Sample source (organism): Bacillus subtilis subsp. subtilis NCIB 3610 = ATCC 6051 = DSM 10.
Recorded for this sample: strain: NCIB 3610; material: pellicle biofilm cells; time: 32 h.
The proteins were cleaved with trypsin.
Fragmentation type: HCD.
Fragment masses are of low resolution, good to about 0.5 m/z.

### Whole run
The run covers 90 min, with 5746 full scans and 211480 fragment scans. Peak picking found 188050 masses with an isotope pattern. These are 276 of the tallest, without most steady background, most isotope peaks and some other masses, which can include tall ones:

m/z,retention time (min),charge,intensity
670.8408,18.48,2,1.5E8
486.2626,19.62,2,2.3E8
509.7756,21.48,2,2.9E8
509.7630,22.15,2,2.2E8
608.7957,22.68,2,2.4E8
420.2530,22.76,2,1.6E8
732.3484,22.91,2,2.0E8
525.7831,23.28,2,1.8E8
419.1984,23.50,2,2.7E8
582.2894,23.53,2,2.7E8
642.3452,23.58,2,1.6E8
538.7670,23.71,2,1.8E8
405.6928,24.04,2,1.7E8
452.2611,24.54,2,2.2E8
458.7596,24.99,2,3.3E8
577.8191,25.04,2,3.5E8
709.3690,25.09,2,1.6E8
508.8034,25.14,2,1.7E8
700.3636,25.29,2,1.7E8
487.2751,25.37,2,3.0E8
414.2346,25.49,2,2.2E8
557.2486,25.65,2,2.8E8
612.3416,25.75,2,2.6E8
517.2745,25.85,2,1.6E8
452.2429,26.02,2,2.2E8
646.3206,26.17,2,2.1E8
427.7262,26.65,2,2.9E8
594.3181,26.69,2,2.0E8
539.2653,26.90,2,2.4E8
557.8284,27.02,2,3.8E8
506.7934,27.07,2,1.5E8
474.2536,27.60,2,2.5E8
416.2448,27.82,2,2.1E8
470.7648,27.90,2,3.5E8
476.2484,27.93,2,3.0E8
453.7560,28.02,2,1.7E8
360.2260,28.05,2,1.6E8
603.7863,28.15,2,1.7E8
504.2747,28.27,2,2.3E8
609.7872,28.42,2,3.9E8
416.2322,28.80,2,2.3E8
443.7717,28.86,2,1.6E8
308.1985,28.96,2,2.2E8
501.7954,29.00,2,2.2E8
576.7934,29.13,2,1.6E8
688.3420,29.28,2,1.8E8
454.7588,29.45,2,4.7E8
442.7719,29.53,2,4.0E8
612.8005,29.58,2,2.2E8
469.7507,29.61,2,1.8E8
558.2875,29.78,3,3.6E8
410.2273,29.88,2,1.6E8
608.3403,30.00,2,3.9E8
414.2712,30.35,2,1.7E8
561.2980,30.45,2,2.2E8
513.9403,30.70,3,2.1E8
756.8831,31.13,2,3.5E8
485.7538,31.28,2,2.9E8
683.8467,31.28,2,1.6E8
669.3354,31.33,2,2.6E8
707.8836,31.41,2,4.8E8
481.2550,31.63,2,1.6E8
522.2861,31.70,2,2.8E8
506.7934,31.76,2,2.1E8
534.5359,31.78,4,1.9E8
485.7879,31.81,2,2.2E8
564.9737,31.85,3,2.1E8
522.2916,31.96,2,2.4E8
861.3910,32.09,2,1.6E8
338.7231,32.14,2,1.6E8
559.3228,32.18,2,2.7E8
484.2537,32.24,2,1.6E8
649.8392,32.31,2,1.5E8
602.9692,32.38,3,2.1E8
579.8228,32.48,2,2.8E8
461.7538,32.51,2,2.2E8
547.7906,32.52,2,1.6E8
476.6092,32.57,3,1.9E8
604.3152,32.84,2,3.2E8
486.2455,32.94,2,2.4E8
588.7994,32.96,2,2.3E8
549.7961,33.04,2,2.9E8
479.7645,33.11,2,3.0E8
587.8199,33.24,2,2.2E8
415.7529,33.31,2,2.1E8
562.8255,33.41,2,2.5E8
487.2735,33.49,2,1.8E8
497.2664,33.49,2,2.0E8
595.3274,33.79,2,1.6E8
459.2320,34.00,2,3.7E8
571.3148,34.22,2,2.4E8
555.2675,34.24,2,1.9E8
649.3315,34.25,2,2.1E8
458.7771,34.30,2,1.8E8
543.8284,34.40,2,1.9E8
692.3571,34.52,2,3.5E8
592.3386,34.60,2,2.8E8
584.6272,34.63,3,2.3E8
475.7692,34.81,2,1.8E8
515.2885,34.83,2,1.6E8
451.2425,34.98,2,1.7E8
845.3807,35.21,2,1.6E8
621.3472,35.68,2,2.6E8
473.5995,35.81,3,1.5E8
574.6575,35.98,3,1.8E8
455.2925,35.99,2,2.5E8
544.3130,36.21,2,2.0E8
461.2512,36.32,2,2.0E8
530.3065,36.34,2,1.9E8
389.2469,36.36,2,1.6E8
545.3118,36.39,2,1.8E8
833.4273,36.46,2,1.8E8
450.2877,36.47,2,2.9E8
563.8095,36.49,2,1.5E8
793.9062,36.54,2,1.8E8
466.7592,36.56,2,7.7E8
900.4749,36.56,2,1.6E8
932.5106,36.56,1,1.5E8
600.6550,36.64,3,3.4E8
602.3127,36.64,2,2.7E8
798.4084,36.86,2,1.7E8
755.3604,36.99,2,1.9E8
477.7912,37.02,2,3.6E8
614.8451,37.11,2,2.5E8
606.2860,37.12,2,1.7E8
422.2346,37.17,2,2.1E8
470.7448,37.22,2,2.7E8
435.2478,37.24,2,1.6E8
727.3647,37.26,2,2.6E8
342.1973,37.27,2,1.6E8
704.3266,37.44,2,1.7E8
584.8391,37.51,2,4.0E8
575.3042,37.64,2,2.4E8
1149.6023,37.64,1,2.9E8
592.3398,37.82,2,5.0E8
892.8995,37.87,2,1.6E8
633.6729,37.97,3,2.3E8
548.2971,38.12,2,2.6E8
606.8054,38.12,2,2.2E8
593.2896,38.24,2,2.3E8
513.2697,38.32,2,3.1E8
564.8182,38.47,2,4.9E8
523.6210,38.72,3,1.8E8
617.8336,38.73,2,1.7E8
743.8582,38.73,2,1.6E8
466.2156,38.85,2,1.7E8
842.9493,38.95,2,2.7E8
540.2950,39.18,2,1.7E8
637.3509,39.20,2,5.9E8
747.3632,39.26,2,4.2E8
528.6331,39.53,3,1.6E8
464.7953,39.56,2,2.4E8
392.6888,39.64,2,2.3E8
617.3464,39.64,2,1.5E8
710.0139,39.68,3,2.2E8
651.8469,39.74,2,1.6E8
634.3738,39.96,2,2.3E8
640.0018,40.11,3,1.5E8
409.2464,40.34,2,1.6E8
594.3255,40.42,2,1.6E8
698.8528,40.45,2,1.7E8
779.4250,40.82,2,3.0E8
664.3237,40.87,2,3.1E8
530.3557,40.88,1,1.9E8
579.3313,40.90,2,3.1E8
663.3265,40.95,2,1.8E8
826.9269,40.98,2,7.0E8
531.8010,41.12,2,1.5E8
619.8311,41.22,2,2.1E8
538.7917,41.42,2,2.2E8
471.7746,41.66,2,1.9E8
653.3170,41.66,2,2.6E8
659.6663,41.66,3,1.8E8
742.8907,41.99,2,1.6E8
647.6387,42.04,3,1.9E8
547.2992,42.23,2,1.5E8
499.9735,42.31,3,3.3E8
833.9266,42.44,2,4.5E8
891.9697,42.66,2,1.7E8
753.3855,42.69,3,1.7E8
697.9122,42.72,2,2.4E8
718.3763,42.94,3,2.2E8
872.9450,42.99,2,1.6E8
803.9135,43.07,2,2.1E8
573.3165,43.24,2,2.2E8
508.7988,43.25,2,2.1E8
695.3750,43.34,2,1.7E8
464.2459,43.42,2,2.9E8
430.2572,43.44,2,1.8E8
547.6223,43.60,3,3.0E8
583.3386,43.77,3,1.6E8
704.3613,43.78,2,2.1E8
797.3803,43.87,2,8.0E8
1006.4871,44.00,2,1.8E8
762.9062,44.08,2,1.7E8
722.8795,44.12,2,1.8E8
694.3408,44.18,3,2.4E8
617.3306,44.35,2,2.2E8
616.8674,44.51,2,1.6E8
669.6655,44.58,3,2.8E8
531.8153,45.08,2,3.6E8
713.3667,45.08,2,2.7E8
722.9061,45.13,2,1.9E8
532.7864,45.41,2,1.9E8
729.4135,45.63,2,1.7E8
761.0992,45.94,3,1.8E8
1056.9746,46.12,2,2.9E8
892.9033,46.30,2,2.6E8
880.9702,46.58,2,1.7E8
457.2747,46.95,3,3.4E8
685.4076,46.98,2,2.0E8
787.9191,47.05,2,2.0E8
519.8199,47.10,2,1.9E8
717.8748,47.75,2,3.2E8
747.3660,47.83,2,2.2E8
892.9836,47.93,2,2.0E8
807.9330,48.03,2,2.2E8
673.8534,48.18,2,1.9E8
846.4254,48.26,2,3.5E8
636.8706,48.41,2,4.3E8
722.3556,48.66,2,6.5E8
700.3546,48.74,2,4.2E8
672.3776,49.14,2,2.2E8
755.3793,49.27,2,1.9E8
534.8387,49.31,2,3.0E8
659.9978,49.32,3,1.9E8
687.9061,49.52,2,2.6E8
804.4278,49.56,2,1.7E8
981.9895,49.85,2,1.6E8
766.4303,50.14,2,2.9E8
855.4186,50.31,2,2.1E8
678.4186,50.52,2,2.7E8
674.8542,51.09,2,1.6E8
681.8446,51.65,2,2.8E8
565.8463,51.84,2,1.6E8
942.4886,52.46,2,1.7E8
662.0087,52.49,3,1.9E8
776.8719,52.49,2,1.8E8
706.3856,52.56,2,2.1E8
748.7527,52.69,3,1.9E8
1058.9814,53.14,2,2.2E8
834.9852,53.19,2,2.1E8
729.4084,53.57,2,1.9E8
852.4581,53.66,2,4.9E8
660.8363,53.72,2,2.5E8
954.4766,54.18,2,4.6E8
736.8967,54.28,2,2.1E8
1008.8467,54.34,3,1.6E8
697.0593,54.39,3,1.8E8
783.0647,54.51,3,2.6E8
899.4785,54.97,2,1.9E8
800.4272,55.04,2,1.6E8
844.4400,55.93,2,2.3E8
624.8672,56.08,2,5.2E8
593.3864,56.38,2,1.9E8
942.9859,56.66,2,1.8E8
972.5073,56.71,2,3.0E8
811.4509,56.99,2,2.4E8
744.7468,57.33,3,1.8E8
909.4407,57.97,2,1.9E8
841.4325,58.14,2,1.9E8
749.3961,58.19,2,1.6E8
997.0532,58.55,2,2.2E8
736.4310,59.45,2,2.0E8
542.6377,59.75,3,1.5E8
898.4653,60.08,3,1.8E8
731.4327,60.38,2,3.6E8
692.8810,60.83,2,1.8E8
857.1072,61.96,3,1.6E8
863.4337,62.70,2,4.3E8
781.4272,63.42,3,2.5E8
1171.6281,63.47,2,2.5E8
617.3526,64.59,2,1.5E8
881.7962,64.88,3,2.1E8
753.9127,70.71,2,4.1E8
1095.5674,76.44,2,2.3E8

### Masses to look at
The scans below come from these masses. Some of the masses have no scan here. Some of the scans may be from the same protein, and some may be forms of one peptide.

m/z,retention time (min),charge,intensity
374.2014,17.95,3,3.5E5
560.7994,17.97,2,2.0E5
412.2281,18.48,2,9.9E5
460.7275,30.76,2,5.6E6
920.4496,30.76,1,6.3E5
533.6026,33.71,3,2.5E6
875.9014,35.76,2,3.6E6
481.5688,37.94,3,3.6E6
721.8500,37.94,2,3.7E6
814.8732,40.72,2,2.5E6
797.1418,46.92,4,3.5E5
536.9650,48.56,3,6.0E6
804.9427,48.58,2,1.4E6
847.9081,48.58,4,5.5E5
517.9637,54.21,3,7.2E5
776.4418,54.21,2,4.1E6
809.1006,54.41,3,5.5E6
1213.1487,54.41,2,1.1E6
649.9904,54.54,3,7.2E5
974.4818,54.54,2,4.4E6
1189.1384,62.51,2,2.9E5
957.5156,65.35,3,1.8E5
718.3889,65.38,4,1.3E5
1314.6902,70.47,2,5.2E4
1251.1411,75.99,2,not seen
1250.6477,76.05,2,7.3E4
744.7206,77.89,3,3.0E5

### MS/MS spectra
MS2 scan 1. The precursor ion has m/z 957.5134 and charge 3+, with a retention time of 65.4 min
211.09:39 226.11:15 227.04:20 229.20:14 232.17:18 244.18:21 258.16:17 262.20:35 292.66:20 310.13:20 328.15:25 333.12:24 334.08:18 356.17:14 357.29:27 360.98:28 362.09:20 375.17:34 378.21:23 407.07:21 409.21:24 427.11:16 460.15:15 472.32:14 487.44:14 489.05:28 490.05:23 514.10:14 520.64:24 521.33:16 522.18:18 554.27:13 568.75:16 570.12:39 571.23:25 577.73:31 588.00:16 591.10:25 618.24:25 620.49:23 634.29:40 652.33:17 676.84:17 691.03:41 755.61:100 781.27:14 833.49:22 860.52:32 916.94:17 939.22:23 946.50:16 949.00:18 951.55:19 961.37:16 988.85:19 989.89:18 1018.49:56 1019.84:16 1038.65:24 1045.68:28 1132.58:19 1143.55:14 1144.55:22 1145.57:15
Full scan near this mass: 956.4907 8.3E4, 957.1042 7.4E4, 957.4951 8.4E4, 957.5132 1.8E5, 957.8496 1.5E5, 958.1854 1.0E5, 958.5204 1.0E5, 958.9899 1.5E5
Assignment: RRVGDEVVENLIEPLLSGIYAGDIDK
Estimated confidence: 0.99
Alternative assignments: -
Source protein: Coproporphyrinogen III oxidase (cgoX, P32397)
Marked peaks: 262.20 -> y2; 375.17 -> y3; 618.24 -> y6; 781.27 -> y7; 1038.65 -> y10; 1144.55 -> y21 2+; 292.66 -> b5 2+; 577.73 -> b10 2+; 634.29 -> b11 2+; 691.03 -> b12 2+; 755.61 -> b13 2+; 860.52 -> b15 2+; 916.94 -> b16 2+; 1045.68 -> b19 2+; 244.18 -> y2-H2O; 357.29 -> b6 2+ or y3-H2O

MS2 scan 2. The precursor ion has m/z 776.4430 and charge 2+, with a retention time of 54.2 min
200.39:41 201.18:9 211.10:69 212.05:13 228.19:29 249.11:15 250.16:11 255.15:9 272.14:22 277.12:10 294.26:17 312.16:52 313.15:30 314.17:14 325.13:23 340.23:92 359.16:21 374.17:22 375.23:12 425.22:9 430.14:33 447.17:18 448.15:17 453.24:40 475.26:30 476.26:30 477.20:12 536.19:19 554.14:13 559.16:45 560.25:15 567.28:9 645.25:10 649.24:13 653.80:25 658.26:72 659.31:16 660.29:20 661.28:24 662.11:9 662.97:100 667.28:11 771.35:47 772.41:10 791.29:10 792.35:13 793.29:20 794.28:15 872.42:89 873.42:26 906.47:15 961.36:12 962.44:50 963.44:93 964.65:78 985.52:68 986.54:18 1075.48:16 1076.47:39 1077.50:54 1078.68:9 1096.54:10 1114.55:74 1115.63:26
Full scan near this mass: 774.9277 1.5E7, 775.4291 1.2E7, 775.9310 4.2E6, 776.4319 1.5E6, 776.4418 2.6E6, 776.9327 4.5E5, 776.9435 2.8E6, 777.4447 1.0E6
Assignment: NLPLELTLVEASPR
Estimated confidence: 0.99
Alternative assignments: -
Source protein: Coproporphyrinogen III oxidase (cgoX, P32397)
Marked peaks: 272.14 -> y2; 359.16 -> y3; 430.14 -> y4; 559.16 -> y5; 658.26 -> y6; 771.35 -> y7; 872.42 -> y8; 985.52 -> y9; 1114.55 -> y10; 662.97 -> y12 2+; 228.19 -> b2; 325.13 -> b3; 567.28 -> b5; 1096.54 -> y10-H2O; 211.10 -> b2-NH3; 560.25 -> y5 isotope; 659.31 -> y6 isotope; 772.41 -> y7 isotope; 873.42 -> y8 isotope; 986.54 -> y9 isotope; 1115.63 -> y10 isotope

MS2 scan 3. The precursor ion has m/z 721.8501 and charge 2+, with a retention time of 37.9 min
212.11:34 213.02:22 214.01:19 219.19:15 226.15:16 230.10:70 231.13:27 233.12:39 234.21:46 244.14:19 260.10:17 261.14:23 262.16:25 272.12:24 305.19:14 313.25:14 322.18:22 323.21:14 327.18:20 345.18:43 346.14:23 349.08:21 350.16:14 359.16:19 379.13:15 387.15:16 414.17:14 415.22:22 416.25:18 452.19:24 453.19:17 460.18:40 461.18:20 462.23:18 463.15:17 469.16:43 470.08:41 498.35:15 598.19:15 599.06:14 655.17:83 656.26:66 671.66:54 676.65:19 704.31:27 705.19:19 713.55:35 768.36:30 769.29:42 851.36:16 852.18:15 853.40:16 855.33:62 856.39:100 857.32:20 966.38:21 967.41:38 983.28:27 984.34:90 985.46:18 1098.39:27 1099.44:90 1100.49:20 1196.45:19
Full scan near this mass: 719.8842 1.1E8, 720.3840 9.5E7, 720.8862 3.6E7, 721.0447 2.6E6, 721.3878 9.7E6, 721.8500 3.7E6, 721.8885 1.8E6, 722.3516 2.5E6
Assignment: TKDDQSLGEFFR
Estimated confidence: 0.99
Alternative assignments: -
Source protein: Coproporphyrinogen III oxidase (cgoX, P32397)
Marked peaks: 322.18 -> y2; 469.16 -> y3; 598.19 -> y4; 655.17 -> y5; 768.36 -> y6; 855.33 -> y7; 983.28 -> y8; 1098.39 -> y9; 671.66 -> y11 2+; 230.10 -> b2; 345.18 -> b3; 460.18 -> b4; 452.19 -> y3-NH3; 966.38 -> y8-NH3; 1196.45 -> y10-NH3; 212.11 -> b2-H2O; 327.18 -> b3-H2O

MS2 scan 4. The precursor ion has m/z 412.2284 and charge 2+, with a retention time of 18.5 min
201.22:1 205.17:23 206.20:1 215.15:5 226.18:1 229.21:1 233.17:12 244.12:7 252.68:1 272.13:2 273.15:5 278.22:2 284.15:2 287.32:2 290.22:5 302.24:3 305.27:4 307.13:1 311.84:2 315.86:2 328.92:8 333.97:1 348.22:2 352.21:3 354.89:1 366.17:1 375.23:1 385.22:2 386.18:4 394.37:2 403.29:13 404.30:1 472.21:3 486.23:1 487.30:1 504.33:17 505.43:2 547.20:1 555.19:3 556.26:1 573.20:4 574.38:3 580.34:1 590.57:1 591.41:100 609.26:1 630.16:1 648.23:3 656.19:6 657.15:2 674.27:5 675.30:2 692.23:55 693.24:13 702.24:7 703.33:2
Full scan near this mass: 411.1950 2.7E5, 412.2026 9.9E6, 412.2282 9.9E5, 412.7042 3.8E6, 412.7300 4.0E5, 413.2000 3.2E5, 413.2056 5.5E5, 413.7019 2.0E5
Assignment: TLHPMPK
Estimated confidence: 0.90
Alternative assignments: -
Source protein: Coproporphyrinogen III oxidase (cgoX, P32397)
Marked peaks: 244.12 -> y2; 472.21 -> y4; 305.27 -> y5 2+; 215.15 -> b2; 352.21 -> b3; 403.29 -> precursor-H2O 2+

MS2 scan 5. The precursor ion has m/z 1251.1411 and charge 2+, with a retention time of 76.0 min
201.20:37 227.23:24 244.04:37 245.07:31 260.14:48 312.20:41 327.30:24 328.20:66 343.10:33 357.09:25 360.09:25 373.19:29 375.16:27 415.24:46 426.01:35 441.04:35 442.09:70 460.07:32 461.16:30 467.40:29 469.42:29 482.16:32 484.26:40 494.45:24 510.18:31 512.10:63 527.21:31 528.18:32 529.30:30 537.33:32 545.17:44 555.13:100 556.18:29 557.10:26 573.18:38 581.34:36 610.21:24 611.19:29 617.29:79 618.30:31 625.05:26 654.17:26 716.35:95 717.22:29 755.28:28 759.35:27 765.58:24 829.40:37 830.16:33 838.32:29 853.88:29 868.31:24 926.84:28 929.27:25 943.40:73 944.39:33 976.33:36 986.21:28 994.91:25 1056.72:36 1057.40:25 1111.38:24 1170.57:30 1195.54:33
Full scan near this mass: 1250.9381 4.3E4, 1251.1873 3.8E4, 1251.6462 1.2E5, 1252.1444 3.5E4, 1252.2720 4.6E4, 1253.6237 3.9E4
Assignment: AGDESIVDLSDNDIINIVLEDLK picked at isotope +1
Estimated confidence: 0.98
Alternative assignments: -
Source protein: Coproporphyrinogen III oxidase (cgoX, P32397)
Marked peaks: 260.14 -> y2; 375.16 -> y3; 617.29 -> y5; 716.35 -> y6; 829.40 -> y7; 943.40 -> y8; 1056.72 -> y9; 244.04 -> b3; 373.19 -> b4; 460.07 -> b5; 573.18 -> b6; 357.09 -> y3-H2O; 442.09 -> b5-H2O; 555.13 -> b6-H2O; 654.17 -> b7-H2O; 545.17 -> a6; 759.35 -> a8; 556.18 -> b6-H2O isotope; 618.30 -> y5 isotope; 717.22 -> y6 isotope; 944.39 -> y8 isotope

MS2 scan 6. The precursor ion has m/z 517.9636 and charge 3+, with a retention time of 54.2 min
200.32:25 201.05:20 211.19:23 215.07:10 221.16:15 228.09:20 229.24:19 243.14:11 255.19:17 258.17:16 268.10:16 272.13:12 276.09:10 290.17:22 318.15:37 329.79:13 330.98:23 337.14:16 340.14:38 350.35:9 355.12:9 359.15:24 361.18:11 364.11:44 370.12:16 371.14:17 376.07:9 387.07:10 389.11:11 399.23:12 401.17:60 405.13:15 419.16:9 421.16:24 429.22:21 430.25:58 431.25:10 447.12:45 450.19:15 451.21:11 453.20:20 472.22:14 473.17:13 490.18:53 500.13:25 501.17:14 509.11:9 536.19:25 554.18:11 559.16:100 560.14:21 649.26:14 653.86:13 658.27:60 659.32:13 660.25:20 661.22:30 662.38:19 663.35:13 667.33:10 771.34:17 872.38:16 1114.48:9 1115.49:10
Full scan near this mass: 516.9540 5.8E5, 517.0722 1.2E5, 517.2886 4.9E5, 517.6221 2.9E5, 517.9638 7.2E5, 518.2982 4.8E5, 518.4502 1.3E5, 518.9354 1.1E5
The same neutral mass as scan 2, in a different charge state and at about the same time. The peaks in common include scan 2's y2, y3, y4, y5, y6, y7, y8 and y10.
Assignment: NLPLELTLVEASPR
Estimated confidence: 0.99
Alternative assignments: -
Source protein: Coproporphyrinogen III oxidase (cgoX, P32397)
Marked peaks: 272.13 -> y2; 359.15 -> y3; 430.25 -> y4; 559.16 -> y5; 658.27 -> y6; 329.79 -> y6 2+; 771.34 -> y7; 872.38 -> y8; 1114.48 -> y10; 228.09 -> b2; 421.16 -> b4-NH3; 431.25 -> y4 isotope; 560.14 -> y5 isotope; 659.32 -> y6 isotope

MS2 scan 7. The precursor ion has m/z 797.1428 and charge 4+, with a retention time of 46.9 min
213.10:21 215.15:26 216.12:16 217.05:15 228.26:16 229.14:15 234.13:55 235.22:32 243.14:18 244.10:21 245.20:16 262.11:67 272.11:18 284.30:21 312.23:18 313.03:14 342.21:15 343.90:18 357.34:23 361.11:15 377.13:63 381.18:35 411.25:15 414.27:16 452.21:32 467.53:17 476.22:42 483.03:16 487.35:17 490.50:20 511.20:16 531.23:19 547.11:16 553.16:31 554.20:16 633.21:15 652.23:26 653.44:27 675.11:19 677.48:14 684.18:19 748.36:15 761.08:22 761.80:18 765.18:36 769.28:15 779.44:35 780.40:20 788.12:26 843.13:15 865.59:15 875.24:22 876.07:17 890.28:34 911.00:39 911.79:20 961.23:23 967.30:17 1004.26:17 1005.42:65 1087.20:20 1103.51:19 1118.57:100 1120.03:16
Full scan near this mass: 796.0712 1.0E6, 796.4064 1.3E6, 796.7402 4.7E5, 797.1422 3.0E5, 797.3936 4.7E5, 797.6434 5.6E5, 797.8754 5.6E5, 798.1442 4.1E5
Assignment: LSHSGSC(cam)YSLELDNGVTLDADSVIVTAPHK
Estimated confidence: 0.90
Alternative assignments: -
Source protein: Coproporphyrinogen III oxidase (cgoX, P32397)
Marked peaks: 381.18 -> y3; 452.21 -> y4; 553.16 -> y5; 652.23 -> y6; 765.18 -> y7; 476.22 -> y9 2+; 213.10 -> b4 2+; 911.00 -> b17 2+; 967.30 -> b18 2+; 748.36 -> y7-NH3; 961.23 -> b9-H2O

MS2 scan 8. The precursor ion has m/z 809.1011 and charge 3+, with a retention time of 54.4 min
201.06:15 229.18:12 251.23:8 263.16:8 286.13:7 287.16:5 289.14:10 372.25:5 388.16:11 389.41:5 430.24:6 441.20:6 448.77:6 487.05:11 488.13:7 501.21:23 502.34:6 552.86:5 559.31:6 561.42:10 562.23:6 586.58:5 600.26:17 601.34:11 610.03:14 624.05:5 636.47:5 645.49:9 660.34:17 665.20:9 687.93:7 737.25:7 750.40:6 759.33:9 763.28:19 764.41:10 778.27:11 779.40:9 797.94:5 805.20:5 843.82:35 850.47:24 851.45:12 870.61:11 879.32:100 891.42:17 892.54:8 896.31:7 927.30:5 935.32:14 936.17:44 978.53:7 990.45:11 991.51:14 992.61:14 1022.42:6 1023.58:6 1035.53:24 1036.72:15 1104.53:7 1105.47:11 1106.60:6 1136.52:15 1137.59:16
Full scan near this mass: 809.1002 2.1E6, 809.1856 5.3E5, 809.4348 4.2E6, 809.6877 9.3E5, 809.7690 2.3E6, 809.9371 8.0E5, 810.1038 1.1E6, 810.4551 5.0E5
Assignment: DLGLEHLLVNNATGQSYVLVNR
Estimated confidence: 0.99
Alternative assignments: -
Source protein: Coproporphyrinogen III oxidase (cgoX, P32397)
Marked peaks: 289.14 -> y2; 388.16 -> y3; 501.21 -> y4; 251.23 -> y4 2+; 600.26 -> y5; 763.28 -> y6; 850.47 -> y7; 978.53 -> y8; 1035.53 -> y9; 1136.52 -> y10; 229.18 -> b2; 286.13 -> b3; 665.20 -> b6; 778.27 -> b7; 891.42 -> b8; 990.45 -> b9; 1104.53 -> b10; 552.86 -> b10 2+; 610.03 -> b11 2+; 645.49 -> b12 2+; 201.06 -> a2; 759.33 -> y14-NH3 2+ or y14-H2O 2+; 502.34 -> y4 isotope; 764.41 -> y6 isotope; 851.45 -> y7 isotope; 892.54 -> b8 isotope; 1036.72 -> y9 isotope

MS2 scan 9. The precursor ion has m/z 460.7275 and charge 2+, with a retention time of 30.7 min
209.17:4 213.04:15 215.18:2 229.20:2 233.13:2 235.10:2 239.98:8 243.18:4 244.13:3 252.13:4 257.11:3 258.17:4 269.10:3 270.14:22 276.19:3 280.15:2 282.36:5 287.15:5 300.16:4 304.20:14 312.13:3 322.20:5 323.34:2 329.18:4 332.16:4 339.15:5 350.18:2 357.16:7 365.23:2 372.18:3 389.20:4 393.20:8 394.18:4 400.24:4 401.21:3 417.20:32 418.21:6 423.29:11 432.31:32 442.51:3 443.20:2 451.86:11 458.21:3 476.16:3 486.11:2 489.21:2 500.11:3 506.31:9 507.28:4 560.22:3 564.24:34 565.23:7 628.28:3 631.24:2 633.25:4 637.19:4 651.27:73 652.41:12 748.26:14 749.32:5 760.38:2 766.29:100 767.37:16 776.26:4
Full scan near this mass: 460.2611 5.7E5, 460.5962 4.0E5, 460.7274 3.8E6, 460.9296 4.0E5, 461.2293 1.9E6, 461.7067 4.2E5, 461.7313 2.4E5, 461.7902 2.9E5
Assignment: GPDSFLER
Estimated confidence: 0.99
Alternative assignments: -
Source protein: Coproporphyrinogen III oxidase (cgoX, P32397)
Marked peaks: 304.20 -> y2; 417.20 -> y3; 564.24 -> y4; 651.27 -> y5; 766.29 -> y6; 432.31 -> y7 2+; 270.14 -> b3; 357.16 -> b4; 633.25 -> y5-H2O; 748.26 -> y6-H2O; 423.29 -> y7-H2O 2+; 252.13 -> b3-H2O; 339.15 -> b4-H2O; 486.11 -> b5-H2O; 451.86 -> precursor-H2O 2+; 418.21 -> y3 isotope; 565.23 -> y4 isotope; 652.41 -> y5 isotope; 767.37 -> y6 isotope

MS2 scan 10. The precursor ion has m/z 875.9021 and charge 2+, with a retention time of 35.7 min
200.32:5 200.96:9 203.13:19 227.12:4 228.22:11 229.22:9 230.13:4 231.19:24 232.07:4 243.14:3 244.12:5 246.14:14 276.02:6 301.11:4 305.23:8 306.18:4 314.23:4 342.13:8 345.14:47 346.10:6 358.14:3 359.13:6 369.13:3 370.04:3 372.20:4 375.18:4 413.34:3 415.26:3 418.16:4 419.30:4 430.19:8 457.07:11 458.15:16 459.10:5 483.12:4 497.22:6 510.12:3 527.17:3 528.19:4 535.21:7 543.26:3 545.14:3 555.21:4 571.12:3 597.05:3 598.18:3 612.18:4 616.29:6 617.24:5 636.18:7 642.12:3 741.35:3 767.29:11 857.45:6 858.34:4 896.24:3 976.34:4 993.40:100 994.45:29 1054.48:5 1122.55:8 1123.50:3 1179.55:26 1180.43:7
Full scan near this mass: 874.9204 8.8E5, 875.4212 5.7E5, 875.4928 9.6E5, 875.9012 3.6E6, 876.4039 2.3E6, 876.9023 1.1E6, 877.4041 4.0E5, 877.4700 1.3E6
Assignment: VMNINGEPEMTC(cam)VTR
Estimated confidence: 0.99
Alternative assignments: -
Source protein: Coproporphyrinogen III oxidase (cgoX, P32397)
Marked peaks: 276.02 -> y2; 375.18 -> y3; 535.21 -> y4; 636.18 -> y5; 767.29 -> y6; 896.24 -> y7; 993.40 -> y8; 497.22 -> y8 2+; 1122.55 -> y9; 1179.55 -> y10; 231.19 -> b2; 345.14 -> b3; 458.15 -> b4; 358.14 -> y3-NH3; 976.34 -> y8-NH3; 555.21 -> b5-NH3; 612.18 -> b6-NH3; 741.35 -> b7-NH3; 203.13 -> a2; 430.19 -> a4; 459.10 -> b4 isotope; 994.45 -> y8 isotope; 1123.50 -> y9 isotope; 1180.43 -> y10 isotope

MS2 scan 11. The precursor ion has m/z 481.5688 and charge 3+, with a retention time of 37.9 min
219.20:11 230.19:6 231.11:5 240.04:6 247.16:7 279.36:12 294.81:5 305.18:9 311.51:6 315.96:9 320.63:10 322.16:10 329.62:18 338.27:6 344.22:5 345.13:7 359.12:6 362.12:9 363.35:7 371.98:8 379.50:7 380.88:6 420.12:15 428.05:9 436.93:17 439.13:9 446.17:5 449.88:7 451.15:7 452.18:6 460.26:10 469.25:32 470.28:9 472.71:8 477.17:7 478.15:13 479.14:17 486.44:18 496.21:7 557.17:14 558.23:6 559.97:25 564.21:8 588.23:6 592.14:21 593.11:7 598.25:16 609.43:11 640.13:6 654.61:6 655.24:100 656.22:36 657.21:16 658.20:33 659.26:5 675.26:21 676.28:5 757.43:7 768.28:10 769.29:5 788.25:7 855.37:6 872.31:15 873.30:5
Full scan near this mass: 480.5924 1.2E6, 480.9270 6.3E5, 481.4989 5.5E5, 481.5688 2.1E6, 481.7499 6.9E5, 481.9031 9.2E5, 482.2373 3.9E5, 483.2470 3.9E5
The same neutral mass as scan 3, in a different charge state and at about the same time. Recurring here: that scan's b3, b4, y2, y3, y4, y5, y6 and y7.
Assignment: TKDDQSLGEFFR
Estimated confidence: 0.99
Alternative assignments: -
Source protein: Coproporphyrinogen III oxidase (cgoX, P32397)
Marked peaks: 322.16 -> y2; 469.25 -> y3; 598.25 -> y4; 655.24 -> y5; 768.28 -> y6; 855.37 -> y7; 428.05 -> y7 2+; 230.19 -> b2; 345.13 -> b3; 460.26 -> b4; 588.23 -> b5; 675.26 -> b6; 338.27 -> b6 2+; 788.25 -> b7; 470.28 -> y3 isotope; 656.22 -> y5 isotope; 676.28 -> b6 isotope; 769.29 -> y6 isotope

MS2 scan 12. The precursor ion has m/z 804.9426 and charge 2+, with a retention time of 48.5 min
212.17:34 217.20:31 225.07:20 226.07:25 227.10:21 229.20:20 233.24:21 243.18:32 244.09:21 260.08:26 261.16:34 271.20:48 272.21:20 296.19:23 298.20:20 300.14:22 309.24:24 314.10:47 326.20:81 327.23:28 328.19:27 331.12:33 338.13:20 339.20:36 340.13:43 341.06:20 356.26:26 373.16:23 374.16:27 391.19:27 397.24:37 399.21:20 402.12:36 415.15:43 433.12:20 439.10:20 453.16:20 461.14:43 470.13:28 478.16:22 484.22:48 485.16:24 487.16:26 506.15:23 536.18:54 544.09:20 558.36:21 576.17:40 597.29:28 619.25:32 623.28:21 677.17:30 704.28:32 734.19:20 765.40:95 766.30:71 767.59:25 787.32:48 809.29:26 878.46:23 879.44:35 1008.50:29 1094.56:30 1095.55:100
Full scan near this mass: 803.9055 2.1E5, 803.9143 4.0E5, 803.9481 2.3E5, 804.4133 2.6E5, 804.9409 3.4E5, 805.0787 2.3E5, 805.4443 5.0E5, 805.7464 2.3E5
Assignment: AAAGMLSELPAISHLK
Estimated confidence: 0.99
Alternative assignments: -
Source protein: Coproporphyrinogen III oxidase (cgoX, P32397)
Marked peaks: 260.08 -> y2; 397.24 -> y3; 484.22 -> y4; 597.29 -> y5; 765.40 -> y7; 878.46 -> y8; 1094.56 -> y10; 271.20 -> b4; 402.12 -> b5; 374.16 -> a5; 487.16 -> a6

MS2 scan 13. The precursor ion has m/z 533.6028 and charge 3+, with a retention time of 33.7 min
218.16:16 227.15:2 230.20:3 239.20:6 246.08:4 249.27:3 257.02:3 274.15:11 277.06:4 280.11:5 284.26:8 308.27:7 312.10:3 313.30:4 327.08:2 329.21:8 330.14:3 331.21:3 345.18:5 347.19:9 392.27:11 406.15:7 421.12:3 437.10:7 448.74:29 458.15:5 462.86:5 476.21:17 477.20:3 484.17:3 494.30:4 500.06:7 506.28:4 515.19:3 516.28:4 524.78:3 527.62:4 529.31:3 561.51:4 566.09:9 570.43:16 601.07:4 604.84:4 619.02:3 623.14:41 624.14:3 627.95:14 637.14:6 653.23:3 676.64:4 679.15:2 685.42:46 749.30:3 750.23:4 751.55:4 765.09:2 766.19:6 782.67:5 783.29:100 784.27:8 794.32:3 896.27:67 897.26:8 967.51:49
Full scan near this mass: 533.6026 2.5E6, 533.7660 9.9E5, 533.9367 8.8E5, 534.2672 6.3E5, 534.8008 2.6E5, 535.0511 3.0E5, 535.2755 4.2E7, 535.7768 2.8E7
Against scan 11, this peptide measures about 156.10 Da heavier. Shared peaks include that scan's b2 and b3. Shifted by that mass, divided by the ion's charge: scan 11's y7 2+ to 506.28 (y8 2+ here).
Assignment: TKDDQSLGEFFRR
Estimated confidence: 0.99
Alternative assignments: -
Source protein: Coproporphyrinogen III oxidase (cgoX, P32397)
Marked peaks: 462.86 -> y7 2+; 506.28 -> y8 2+; 570.43 -> y9 2+; 627.95 -> y10 2+; 685.42 -> y11 2+; 230.20 -> b2; 345.18 -> b3; 329.21 -> b6-H2O 2+

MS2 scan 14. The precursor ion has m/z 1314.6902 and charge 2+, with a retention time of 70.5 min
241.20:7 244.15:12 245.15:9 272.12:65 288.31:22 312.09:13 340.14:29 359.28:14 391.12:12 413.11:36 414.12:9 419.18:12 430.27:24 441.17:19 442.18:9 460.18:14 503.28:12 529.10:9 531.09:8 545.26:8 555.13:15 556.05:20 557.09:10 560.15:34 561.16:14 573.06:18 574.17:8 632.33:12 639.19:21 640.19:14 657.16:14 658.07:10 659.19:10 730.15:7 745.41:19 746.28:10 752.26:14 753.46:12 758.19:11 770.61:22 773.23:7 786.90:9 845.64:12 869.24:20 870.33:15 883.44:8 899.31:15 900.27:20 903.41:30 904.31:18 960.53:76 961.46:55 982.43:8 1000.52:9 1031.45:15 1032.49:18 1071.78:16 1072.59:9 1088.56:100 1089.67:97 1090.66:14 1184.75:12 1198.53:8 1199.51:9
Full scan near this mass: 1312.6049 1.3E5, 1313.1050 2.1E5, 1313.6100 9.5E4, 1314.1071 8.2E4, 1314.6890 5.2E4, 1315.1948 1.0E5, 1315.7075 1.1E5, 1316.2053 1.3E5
Assignment: AGDESIVDLSDNDIINIVLEDLKK
Estimated confidence: 0.90
Alternative assignments: -
Source protein: Coproporphyrinogen III oxidase (cgoX, P32397)
Marked peaks: 503.28 -> y4; 632.33 -> y5; 745.41 -> y6; 1071.78 -> y9; 1184.75 -> y10; 244.15 -> b3; 460.18 -> b5; 573.06 -> b6; 900.27 -> b9; 555.13 -> b6-H2O; 883.44 -> b9-NH3; 1198.53 -> b12-H2O; 1199.51 -> b12-NH3; 545.26 -> a6; 574.17 -> b6 isotope; 746.28 -> y6 isotope; 1072.59 -> y9 isotope

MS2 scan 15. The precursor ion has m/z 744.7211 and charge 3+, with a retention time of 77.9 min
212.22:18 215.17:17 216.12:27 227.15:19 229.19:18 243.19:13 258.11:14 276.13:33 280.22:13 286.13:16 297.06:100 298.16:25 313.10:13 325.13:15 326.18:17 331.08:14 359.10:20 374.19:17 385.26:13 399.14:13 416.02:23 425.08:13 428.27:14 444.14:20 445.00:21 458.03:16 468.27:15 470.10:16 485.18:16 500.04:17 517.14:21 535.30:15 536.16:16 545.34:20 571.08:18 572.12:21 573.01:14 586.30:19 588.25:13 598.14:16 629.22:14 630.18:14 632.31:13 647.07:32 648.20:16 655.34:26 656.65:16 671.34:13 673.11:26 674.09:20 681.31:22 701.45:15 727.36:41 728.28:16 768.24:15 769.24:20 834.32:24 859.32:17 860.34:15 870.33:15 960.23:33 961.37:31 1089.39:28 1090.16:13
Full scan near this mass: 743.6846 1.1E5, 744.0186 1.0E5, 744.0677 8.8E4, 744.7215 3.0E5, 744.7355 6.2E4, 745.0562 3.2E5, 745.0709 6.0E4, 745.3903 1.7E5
Assignment: (pyro)-QGQFQTLSTGLQTLVEEIEK
Estimated confidence: 0.98
Alternative assignments: -
Source protein: Coproporphyrinogen III oxidase (cgoX, P32397)
Marked peaks: 276.13 -> y2; 647.07 -> y5; 859.32 -> y7; 960.23 -> y8; 297.06 -> b3; 444.14 -> b4; 572.12 -> b5; 673.11 -> b6; 768.24 -> b7-H2O; 769.24 -> b7-NH3; 630.18 -> y5-NH3 or y11 2+; 648.20 -> y5 isotope

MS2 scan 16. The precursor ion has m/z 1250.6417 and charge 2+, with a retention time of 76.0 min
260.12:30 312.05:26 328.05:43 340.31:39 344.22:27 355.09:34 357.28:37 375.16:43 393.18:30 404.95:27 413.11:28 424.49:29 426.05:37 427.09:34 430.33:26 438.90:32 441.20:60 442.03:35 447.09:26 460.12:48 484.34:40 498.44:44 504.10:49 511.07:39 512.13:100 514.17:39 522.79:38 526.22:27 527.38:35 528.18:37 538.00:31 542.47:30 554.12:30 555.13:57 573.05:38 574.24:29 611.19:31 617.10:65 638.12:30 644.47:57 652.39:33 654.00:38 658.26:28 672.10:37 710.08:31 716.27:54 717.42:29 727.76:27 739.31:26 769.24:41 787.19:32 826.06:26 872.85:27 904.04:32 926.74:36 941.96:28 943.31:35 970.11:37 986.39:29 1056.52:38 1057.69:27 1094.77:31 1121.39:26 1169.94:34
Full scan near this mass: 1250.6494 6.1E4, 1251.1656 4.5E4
Against scan 14, this peptide measures about 128.10 Da lighter. Recurring here: scan 14's b5 and b6. Moved by the same mass: that scan's y4 to 375.16 (y3 here), y5 to 504.10 (y4 here), y6 to 617.10 (y5 here), y9 to 943.31 (y8 here), y10 to 1056.52 (y9 here).
Assignment: AGDESIVDLSDNDIINIVLEDLK
Estimated confidence: 0.99
Alternative assignments: -
Source protein: Coproporphyrinogen III oxidase (cgoX, P32397)
Marked peaks: 260.12 -> y2; 375.16 -> y3; 504.10 -> y4; 617.10 -> y5; 716.27 -> y6; 943.31 -> y8; 1056.52 -> y9; 460.12 -> b5; 573.05 -> b6; 672.10 -> b7; 787.19 -> b8; 555.13 -> b6-H2O; 769.24 -> b8-H2O; 717.42 -> y6 isotope; 1057.69 -> y9 isotope

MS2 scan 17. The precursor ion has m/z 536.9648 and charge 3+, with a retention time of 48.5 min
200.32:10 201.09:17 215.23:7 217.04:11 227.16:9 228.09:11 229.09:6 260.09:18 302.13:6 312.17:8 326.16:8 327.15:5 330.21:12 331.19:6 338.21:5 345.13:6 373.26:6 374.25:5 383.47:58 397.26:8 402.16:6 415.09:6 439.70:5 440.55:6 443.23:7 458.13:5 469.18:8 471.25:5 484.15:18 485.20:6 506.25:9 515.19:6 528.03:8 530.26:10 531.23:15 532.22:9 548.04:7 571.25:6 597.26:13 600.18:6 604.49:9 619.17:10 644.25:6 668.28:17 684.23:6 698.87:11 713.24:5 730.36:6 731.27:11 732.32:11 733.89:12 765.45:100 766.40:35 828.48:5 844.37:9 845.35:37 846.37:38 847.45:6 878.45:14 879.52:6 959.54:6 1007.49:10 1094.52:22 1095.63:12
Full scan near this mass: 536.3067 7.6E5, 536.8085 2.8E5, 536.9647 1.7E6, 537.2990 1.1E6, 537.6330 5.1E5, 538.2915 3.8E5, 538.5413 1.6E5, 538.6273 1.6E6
Same neutral mass as scan 12, in a different charge state and at about the same time. Recurring here: that scan's b5, y2, y3, y4, y5, y7, y8 and y10.
Assignment: AAAGMLSELPAISHLK
Estimated confidence: 0.99
Alternative assignments: -
Source protein: Coproporphyrinogen III oxidase (cgoX, P32397)
Marked peaks: 260.09 -> y2; 397.26 -> y3; 484.15 -> y4; 597.26 -> y5; 668.28 -> y6; 765.45 -> y7; 383.47 -> y7 2+; 878.45 -> y8; 439.70 -> y8 2+; 1007.49 -> y9; 1094.52 -> y10; 604.49 -> y11 2+; 698.87 -> y13 2+; 733.89 -> y14 2+; 402.16 -> b5; 515.19 -> b6; 731.27 -> b8; 844.37 -> b9; 471.25 -> b10 2+; 713.24 -> b8-H2O; 531.23 -> precursor-H2O 3+; 485.20 -> y4 isotope; 766.40 -> y7 isotope; 879.52 -> y8 isotope; 1095.63 -> y10 isotope

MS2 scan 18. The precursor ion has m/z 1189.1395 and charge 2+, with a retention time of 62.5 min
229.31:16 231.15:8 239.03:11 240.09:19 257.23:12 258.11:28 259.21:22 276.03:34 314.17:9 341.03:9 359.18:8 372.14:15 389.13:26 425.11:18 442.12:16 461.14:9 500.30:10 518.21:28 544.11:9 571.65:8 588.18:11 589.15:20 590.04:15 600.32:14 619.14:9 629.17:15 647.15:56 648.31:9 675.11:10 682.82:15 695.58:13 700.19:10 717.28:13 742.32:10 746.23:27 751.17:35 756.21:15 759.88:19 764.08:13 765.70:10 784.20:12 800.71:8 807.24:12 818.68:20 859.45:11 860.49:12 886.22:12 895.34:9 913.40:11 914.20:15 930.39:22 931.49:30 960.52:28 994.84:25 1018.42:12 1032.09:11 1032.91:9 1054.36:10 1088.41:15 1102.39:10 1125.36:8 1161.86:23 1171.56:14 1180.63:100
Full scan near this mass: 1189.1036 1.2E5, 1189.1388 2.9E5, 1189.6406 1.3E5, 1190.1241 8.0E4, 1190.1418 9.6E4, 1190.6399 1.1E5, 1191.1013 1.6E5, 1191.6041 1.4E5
Against scan 15, the neutral mass is about 145.12 Da heavier. The peaks in common include scan 15's y2, y5, y7 and y8. Moved by the same mass: scan 15's b3 to 442.12 (b4 here), b4 to 589.15 (b5 here), b5 to 717.28 (b6 here).
Assignment: KQGQFQTLSTGLQTLVEEIEK
Estimated confidence: 0.99
Alternative assignments: -
Source protein: Coproporphyrinogen III oxidase (cgoX, P32397)
Marked peaks: 276.03 -> y2; 389.13 -> y3; 518.21 -> y4; 647.15 -> y5; 746.23 -> y6; 859.45 -> y7; 960.52 -> y8; 1088.41 -> y9; 257.23 -> b2; 314.17 -> b3; 442.12 -> b4; 589.15 -> b5; 717.28 -> b6; 931.49 -> b8; 1018.42 -> b9; 372.14 -> y3-NH3; 629.17 -> y5-H2O; 239.03 -> b2-H2O; 240.09 -> b2-NH3; 425.11 -> b4-NH3; 700.19 -> b6-NH3; 913.40 -> b8-H2O; 1102.39 -> b10-NH3; 648.31 -> y5 isotope

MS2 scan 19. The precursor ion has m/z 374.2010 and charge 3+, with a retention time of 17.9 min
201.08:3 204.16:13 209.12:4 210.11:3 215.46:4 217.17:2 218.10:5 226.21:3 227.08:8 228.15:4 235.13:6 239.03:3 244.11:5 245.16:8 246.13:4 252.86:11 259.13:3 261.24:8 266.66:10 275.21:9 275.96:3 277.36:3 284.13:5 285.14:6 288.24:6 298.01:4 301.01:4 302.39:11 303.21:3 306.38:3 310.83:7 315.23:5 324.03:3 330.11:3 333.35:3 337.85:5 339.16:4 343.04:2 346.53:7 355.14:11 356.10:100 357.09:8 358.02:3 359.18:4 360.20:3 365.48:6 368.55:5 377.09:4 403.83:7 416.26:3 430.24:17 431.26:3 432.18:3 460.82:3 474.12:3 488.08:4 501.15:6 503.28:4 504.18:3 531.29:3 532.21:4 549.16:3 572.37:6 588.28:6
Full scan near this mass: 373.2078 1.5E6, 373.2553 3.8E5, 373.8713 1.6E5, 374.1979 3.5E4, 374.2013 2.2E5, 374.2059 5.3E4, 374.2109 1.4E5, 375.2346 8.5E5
Assignment: KWPHAAPEGK
Estimated confidence: 0.99
Alternative assignments: -
Source protein: Coproporphyrinogen III oxidase (cgoX, P32397)
Marked peaks: 204.16 -> y2; 430.24 -> y4; 572.37 -> y6; 355.14 -> y7 2+; 275.21 -> b4 2+; 431.26 -> y4 isotope

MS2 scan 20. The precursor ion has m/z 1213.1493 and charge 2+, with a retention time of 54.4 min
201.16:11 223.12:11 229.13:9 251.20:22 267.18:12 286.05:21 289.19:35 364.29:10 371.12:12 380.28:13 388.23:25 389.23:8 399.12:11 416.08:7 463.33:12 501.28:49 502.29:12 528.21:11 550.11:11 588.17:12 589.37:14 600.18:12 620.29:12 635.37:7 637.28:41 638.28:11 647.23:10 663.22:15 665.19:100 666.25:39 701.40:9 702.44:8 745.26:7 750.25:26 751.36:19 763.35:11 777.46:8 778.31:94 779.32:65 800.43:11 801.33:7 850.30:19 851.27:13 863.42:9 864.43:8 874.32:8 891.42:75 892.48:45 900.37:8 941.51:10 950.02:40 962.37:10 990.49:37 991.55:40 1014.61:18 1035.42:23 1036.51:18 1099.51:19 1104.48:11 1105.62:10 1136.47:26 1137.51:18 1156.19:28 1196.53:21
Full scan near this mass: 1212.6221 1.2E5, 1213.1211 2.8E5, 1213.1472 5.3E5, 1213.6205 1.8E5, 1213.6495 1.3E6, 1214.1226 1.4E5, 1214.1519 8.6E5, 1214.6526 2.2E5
The same neutral mass as scan 8, at another charge and at about the same time. Shared peaks include scan 8's y2, y3, y4, y5, y6, y7, y9 and y10.
Assignment: DLGLEHLLVNNATGQSYVLVNR
Estimated confidence: 0.99
Alternative assignments: -
Source protein: Coproporphyrinogen III oxidase (cgoX, P32397)
Marked peaks: 289.19 -> y2; 388.23 -> y3; 501.28 -> y4; 600.18 -> y5; 763.35 -> y6; 850.30 -> y7; 1035.42 -> y9; 1136.47 -> y10; 950.02 -> y17 2+; 229.13 -> b2; 286.05 -> b3; 399.12 -> b4; 528.21 -> b5; 665.19 -> b6; 778.31 -> b7; 891.42 -> b8; 990.49 -> b9; 1104.48 -> b10; 745.26 -> y6-H2O; 647.23 -> b6-H2O; 874.32 -> b8-NH3; 201.16 -> a2; 637.28 -> a6; 750.25 -> a7; 863.42 -> a8; 962.37 -> a9; 371.12 -> a4 or y3-NH3; 389.23 -> y3 isotope; 502.29 -> y4 isotope; 666.25 -> b6 isotope; 851.27 -> y7 isotope; 892.48 -> b8 isotope; 1036.51 -> y9 isotope; 1137.51 -> y10 isotope

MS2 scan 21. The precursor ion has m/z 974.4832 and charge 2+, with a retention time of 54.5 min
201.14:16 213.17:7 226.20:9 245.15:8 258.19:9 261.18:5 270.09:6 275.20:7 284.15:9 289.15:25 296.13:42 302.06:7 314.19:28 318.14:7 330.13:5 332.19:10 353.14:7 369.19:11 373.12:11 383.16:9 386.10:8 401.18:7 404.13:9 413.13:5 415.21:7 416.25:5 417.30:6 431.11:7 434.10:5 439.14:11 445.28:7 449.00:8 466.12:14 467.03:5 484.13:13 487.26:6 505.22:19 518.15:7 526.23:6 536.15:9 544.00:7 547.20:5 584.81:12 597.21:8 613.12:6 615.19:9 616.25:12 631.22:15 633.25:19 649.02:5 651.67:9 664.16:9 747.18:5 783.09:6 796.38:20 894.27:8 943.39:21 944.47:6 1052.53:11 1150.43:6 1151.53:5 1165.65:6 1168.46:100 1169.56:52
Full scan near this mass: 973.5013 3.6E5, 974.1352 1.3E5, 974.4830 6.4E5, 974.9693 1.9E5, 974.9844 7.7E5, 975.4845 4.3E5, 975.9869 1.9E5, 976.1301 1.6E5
Assignment: LSLMSTFPQFYQTEQK
Estimated confidence: 0.99
Alternative assignments: -
Source protein: Coproporphyrinogen III oxidase (cgoX, P32397)
Marked peaks: 275.20 -> y2; 404.13 -> y3; 505.22 -> y4; 796.38 -> y6; 943.39 -> y7; 536.15 -> y8 2+; 1168.46 -> y9; 584.81 -> y9 2+; 201.14 -> b2; 314.19 -> b3; 445.28 -> b4; 386.10 -> y3-H2O; 487.26 -> y4-H2O; 1150.43 -> y9-H2O; 296.13 -> b3-H2O; 417.30 -> a4; 615.19 -> b6-H2O or y5-H2O; 616.25 -> y5-NH3 or b6-NH3; 633.25 -> y5 or b6; 944.47 -> y7 isotope; 1169.56 -> y9 isotope

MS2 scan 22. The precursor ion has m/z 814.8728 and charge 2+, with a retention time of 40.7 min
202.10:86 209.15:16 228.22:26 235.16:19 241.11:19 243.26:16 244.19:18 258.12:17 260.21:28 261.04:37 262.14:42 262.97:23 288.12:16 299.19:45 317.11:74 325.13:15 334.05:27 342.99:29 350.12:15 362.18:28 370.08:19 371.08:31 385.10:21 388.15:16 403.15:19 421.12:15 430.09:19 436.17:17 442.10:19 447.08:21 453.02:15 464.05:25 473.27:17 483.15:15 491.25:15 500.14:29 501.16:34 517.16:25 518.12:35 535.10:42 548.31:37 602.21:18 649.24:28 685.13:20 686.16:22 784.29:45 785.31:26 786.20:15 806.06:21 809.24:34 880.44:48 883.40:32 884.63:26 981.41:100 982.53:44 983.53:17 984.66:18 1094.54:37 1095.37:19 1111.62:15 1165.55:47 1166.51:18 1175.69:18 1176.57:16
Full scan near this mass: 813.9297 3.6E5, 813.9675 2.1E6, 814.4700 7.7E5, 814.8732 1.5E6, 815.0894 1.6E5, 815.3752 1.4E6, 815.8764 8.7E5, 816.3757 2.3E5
Assignment: NSDFAITAC(cam)TWTNK
Estimated confidence: 0.99
Alternative assignments: -
Source protein: Coproporphyrinogen III oxidase (cgoX, P32397)
Marked peaks: 261.04 -> y2; 362.18 -> y3; 548.31 -> y4; 649.24 -> y5; 809.24 -> y6; 880.44 -> y7; 981.41 -> y8; 491.25 -> y8 2+; 1094.54 -> y9; 1165.55 -> y10; 202.10 -> b2; 317.11 -> b3; 464.05 -> b4; 535.10 -> b5; 447.08 -> b4-NH3; 517.16 -> b5-H2O; 518.12 -> b5-NH3; 436.17 -> a4; 806.06 -> precursor-H2O 2+; 982.53 -> y8 isotope; 1095.37 -> y9 isotope; 1166.51 -> y10 isotope

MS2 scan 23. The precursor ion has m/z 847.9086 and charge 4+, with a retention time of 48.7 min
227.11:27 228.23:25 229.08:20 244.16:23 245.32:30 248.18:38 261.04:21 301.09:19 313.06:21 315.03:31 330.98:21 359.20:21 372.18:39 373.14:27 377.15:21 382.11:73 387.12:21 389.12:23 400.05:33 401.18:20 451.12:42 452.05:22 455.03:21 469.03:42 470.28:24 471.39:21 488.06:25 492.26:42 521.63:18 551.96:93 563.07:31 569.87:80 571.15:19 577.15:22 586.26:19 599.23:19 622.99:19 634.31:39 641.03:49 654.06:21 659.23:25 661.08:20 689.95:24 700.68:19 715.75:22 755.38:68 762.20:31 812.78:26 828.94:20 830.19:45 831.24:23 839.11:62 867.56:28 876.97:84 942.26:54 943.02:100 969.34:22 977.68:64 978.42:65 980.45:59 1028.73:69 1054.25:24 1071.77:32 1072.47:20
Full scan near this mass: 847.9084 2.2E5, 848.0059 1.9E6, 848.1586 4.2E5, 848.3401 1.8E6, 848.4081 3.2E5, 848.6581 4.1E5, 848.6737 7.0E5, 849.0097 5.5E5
Assignment: NMHSTSVANVALGFPEGSVQMEHEGTGFVISR
Estimated confidence: 0.70
Alternative assignments: -
Source protein: Coproporphyrinogen III oxidase (cgoX, P32397), if the peptide is right
Marked peaks: 551.96 -> y10 2+; 839.11 -> y15 2+; 867.56 -> y16 2+; 980.45 -> y18 2+; 1054.25 -> y19 2+; 470.28 -> b4; 571.15 -> b5; 942.26 -> b9; 1072.47 -> b31 3+; 244.16 -> y2-H2O

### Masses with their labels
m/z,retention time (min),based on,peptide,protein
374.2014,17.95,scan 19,KWPHAAPEGK,cgoX
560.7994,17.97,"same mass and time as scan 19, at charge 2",KWPHAAPEGK,cgoX
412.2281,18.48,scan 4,TLHPMPK,cgoX
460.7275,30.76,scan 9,GPDSFLER,cgoX
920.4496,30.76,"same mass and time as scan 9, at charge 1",GPDSFLER,cgoX
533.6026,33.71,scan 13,TKDDQSLGEFFRR,cgoX
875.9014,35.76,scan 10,VMNINGEPEMTC(cam)VTR,cgoX
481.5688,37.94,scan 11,TKDDQSLGEFFR,cgoX
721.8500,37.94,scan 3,TKDDQSLGEFFR,cgoX
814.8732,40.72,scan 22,NSDFAITAC(cam)TWTNK,cgoX
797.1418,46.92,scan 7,LSHSGSC(cam)YSLELDNGVTLDADSVIVTAPHK,cgoX
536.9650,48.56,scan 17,AAAGMLSELPAISHLK,cgoX
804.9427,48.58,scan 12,AAAGMLSELPAISHLK,cgoX
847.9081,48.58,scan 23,NMHSTSVANVALGFPEGSVQMEHEGTGFVISR (uncertain),"cgoX, if the peptide is right"
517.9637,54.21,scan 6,NLPLELTLVEASPR,cgoX
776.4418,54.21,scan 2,NLPLELTLVEASPR,cgoX
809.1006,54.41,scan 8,DLGLEHLLVNNATGQSYVLVNR,cgoX
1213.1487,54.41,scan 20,DLGLEHLLVNNATGQSYVLVNR,cgoX
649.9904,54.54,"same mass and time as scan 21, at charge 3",LSLMSTFPQFYQTEQK,cgoX
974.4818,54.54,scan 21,LSLMSTFPQFYQTEQK,cgoX
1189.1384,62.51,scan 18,KQGQFQTLSTGLQTLVEEIEK,cgoX
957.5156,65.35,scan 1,RRVGDEVVENLIEPLLSGIYAGDIDK,cgoX
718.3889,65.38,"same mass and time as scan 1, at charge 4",RRVGDEVVENLIEPLLSGIYAGDIDK,cgoX
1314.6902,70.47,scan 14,AGDESIVDLSDNDIINIVLEDLKK,cgoX
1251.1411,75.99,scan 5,AGDESIVDLSDNDIINIVLEDLK picked at isotope +1,cgoX
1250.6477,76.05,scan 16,AGDESIVDLSDNDIINIVLEDLK,cgoX
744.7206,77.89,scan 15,(pyro)-QGQFQTLSTGLQTLVEEIEK,cgoX

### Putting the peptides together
- Scans 1, 2, 3, 4, 5, 6, 7, 8, 9, 10, 11, 12, 13, 14, 15, 16, 17, 18, 19, 20, 21 and 22: 17 peptides of Coproporphyrinogen III oxidase (cgoX, P32397). These scans cover residues 32-45, 63-70, 80-108, 146-199, 223-243, 259-304, 337-360 and 370-408 of its 470 residues. Scan 23 may belong here too.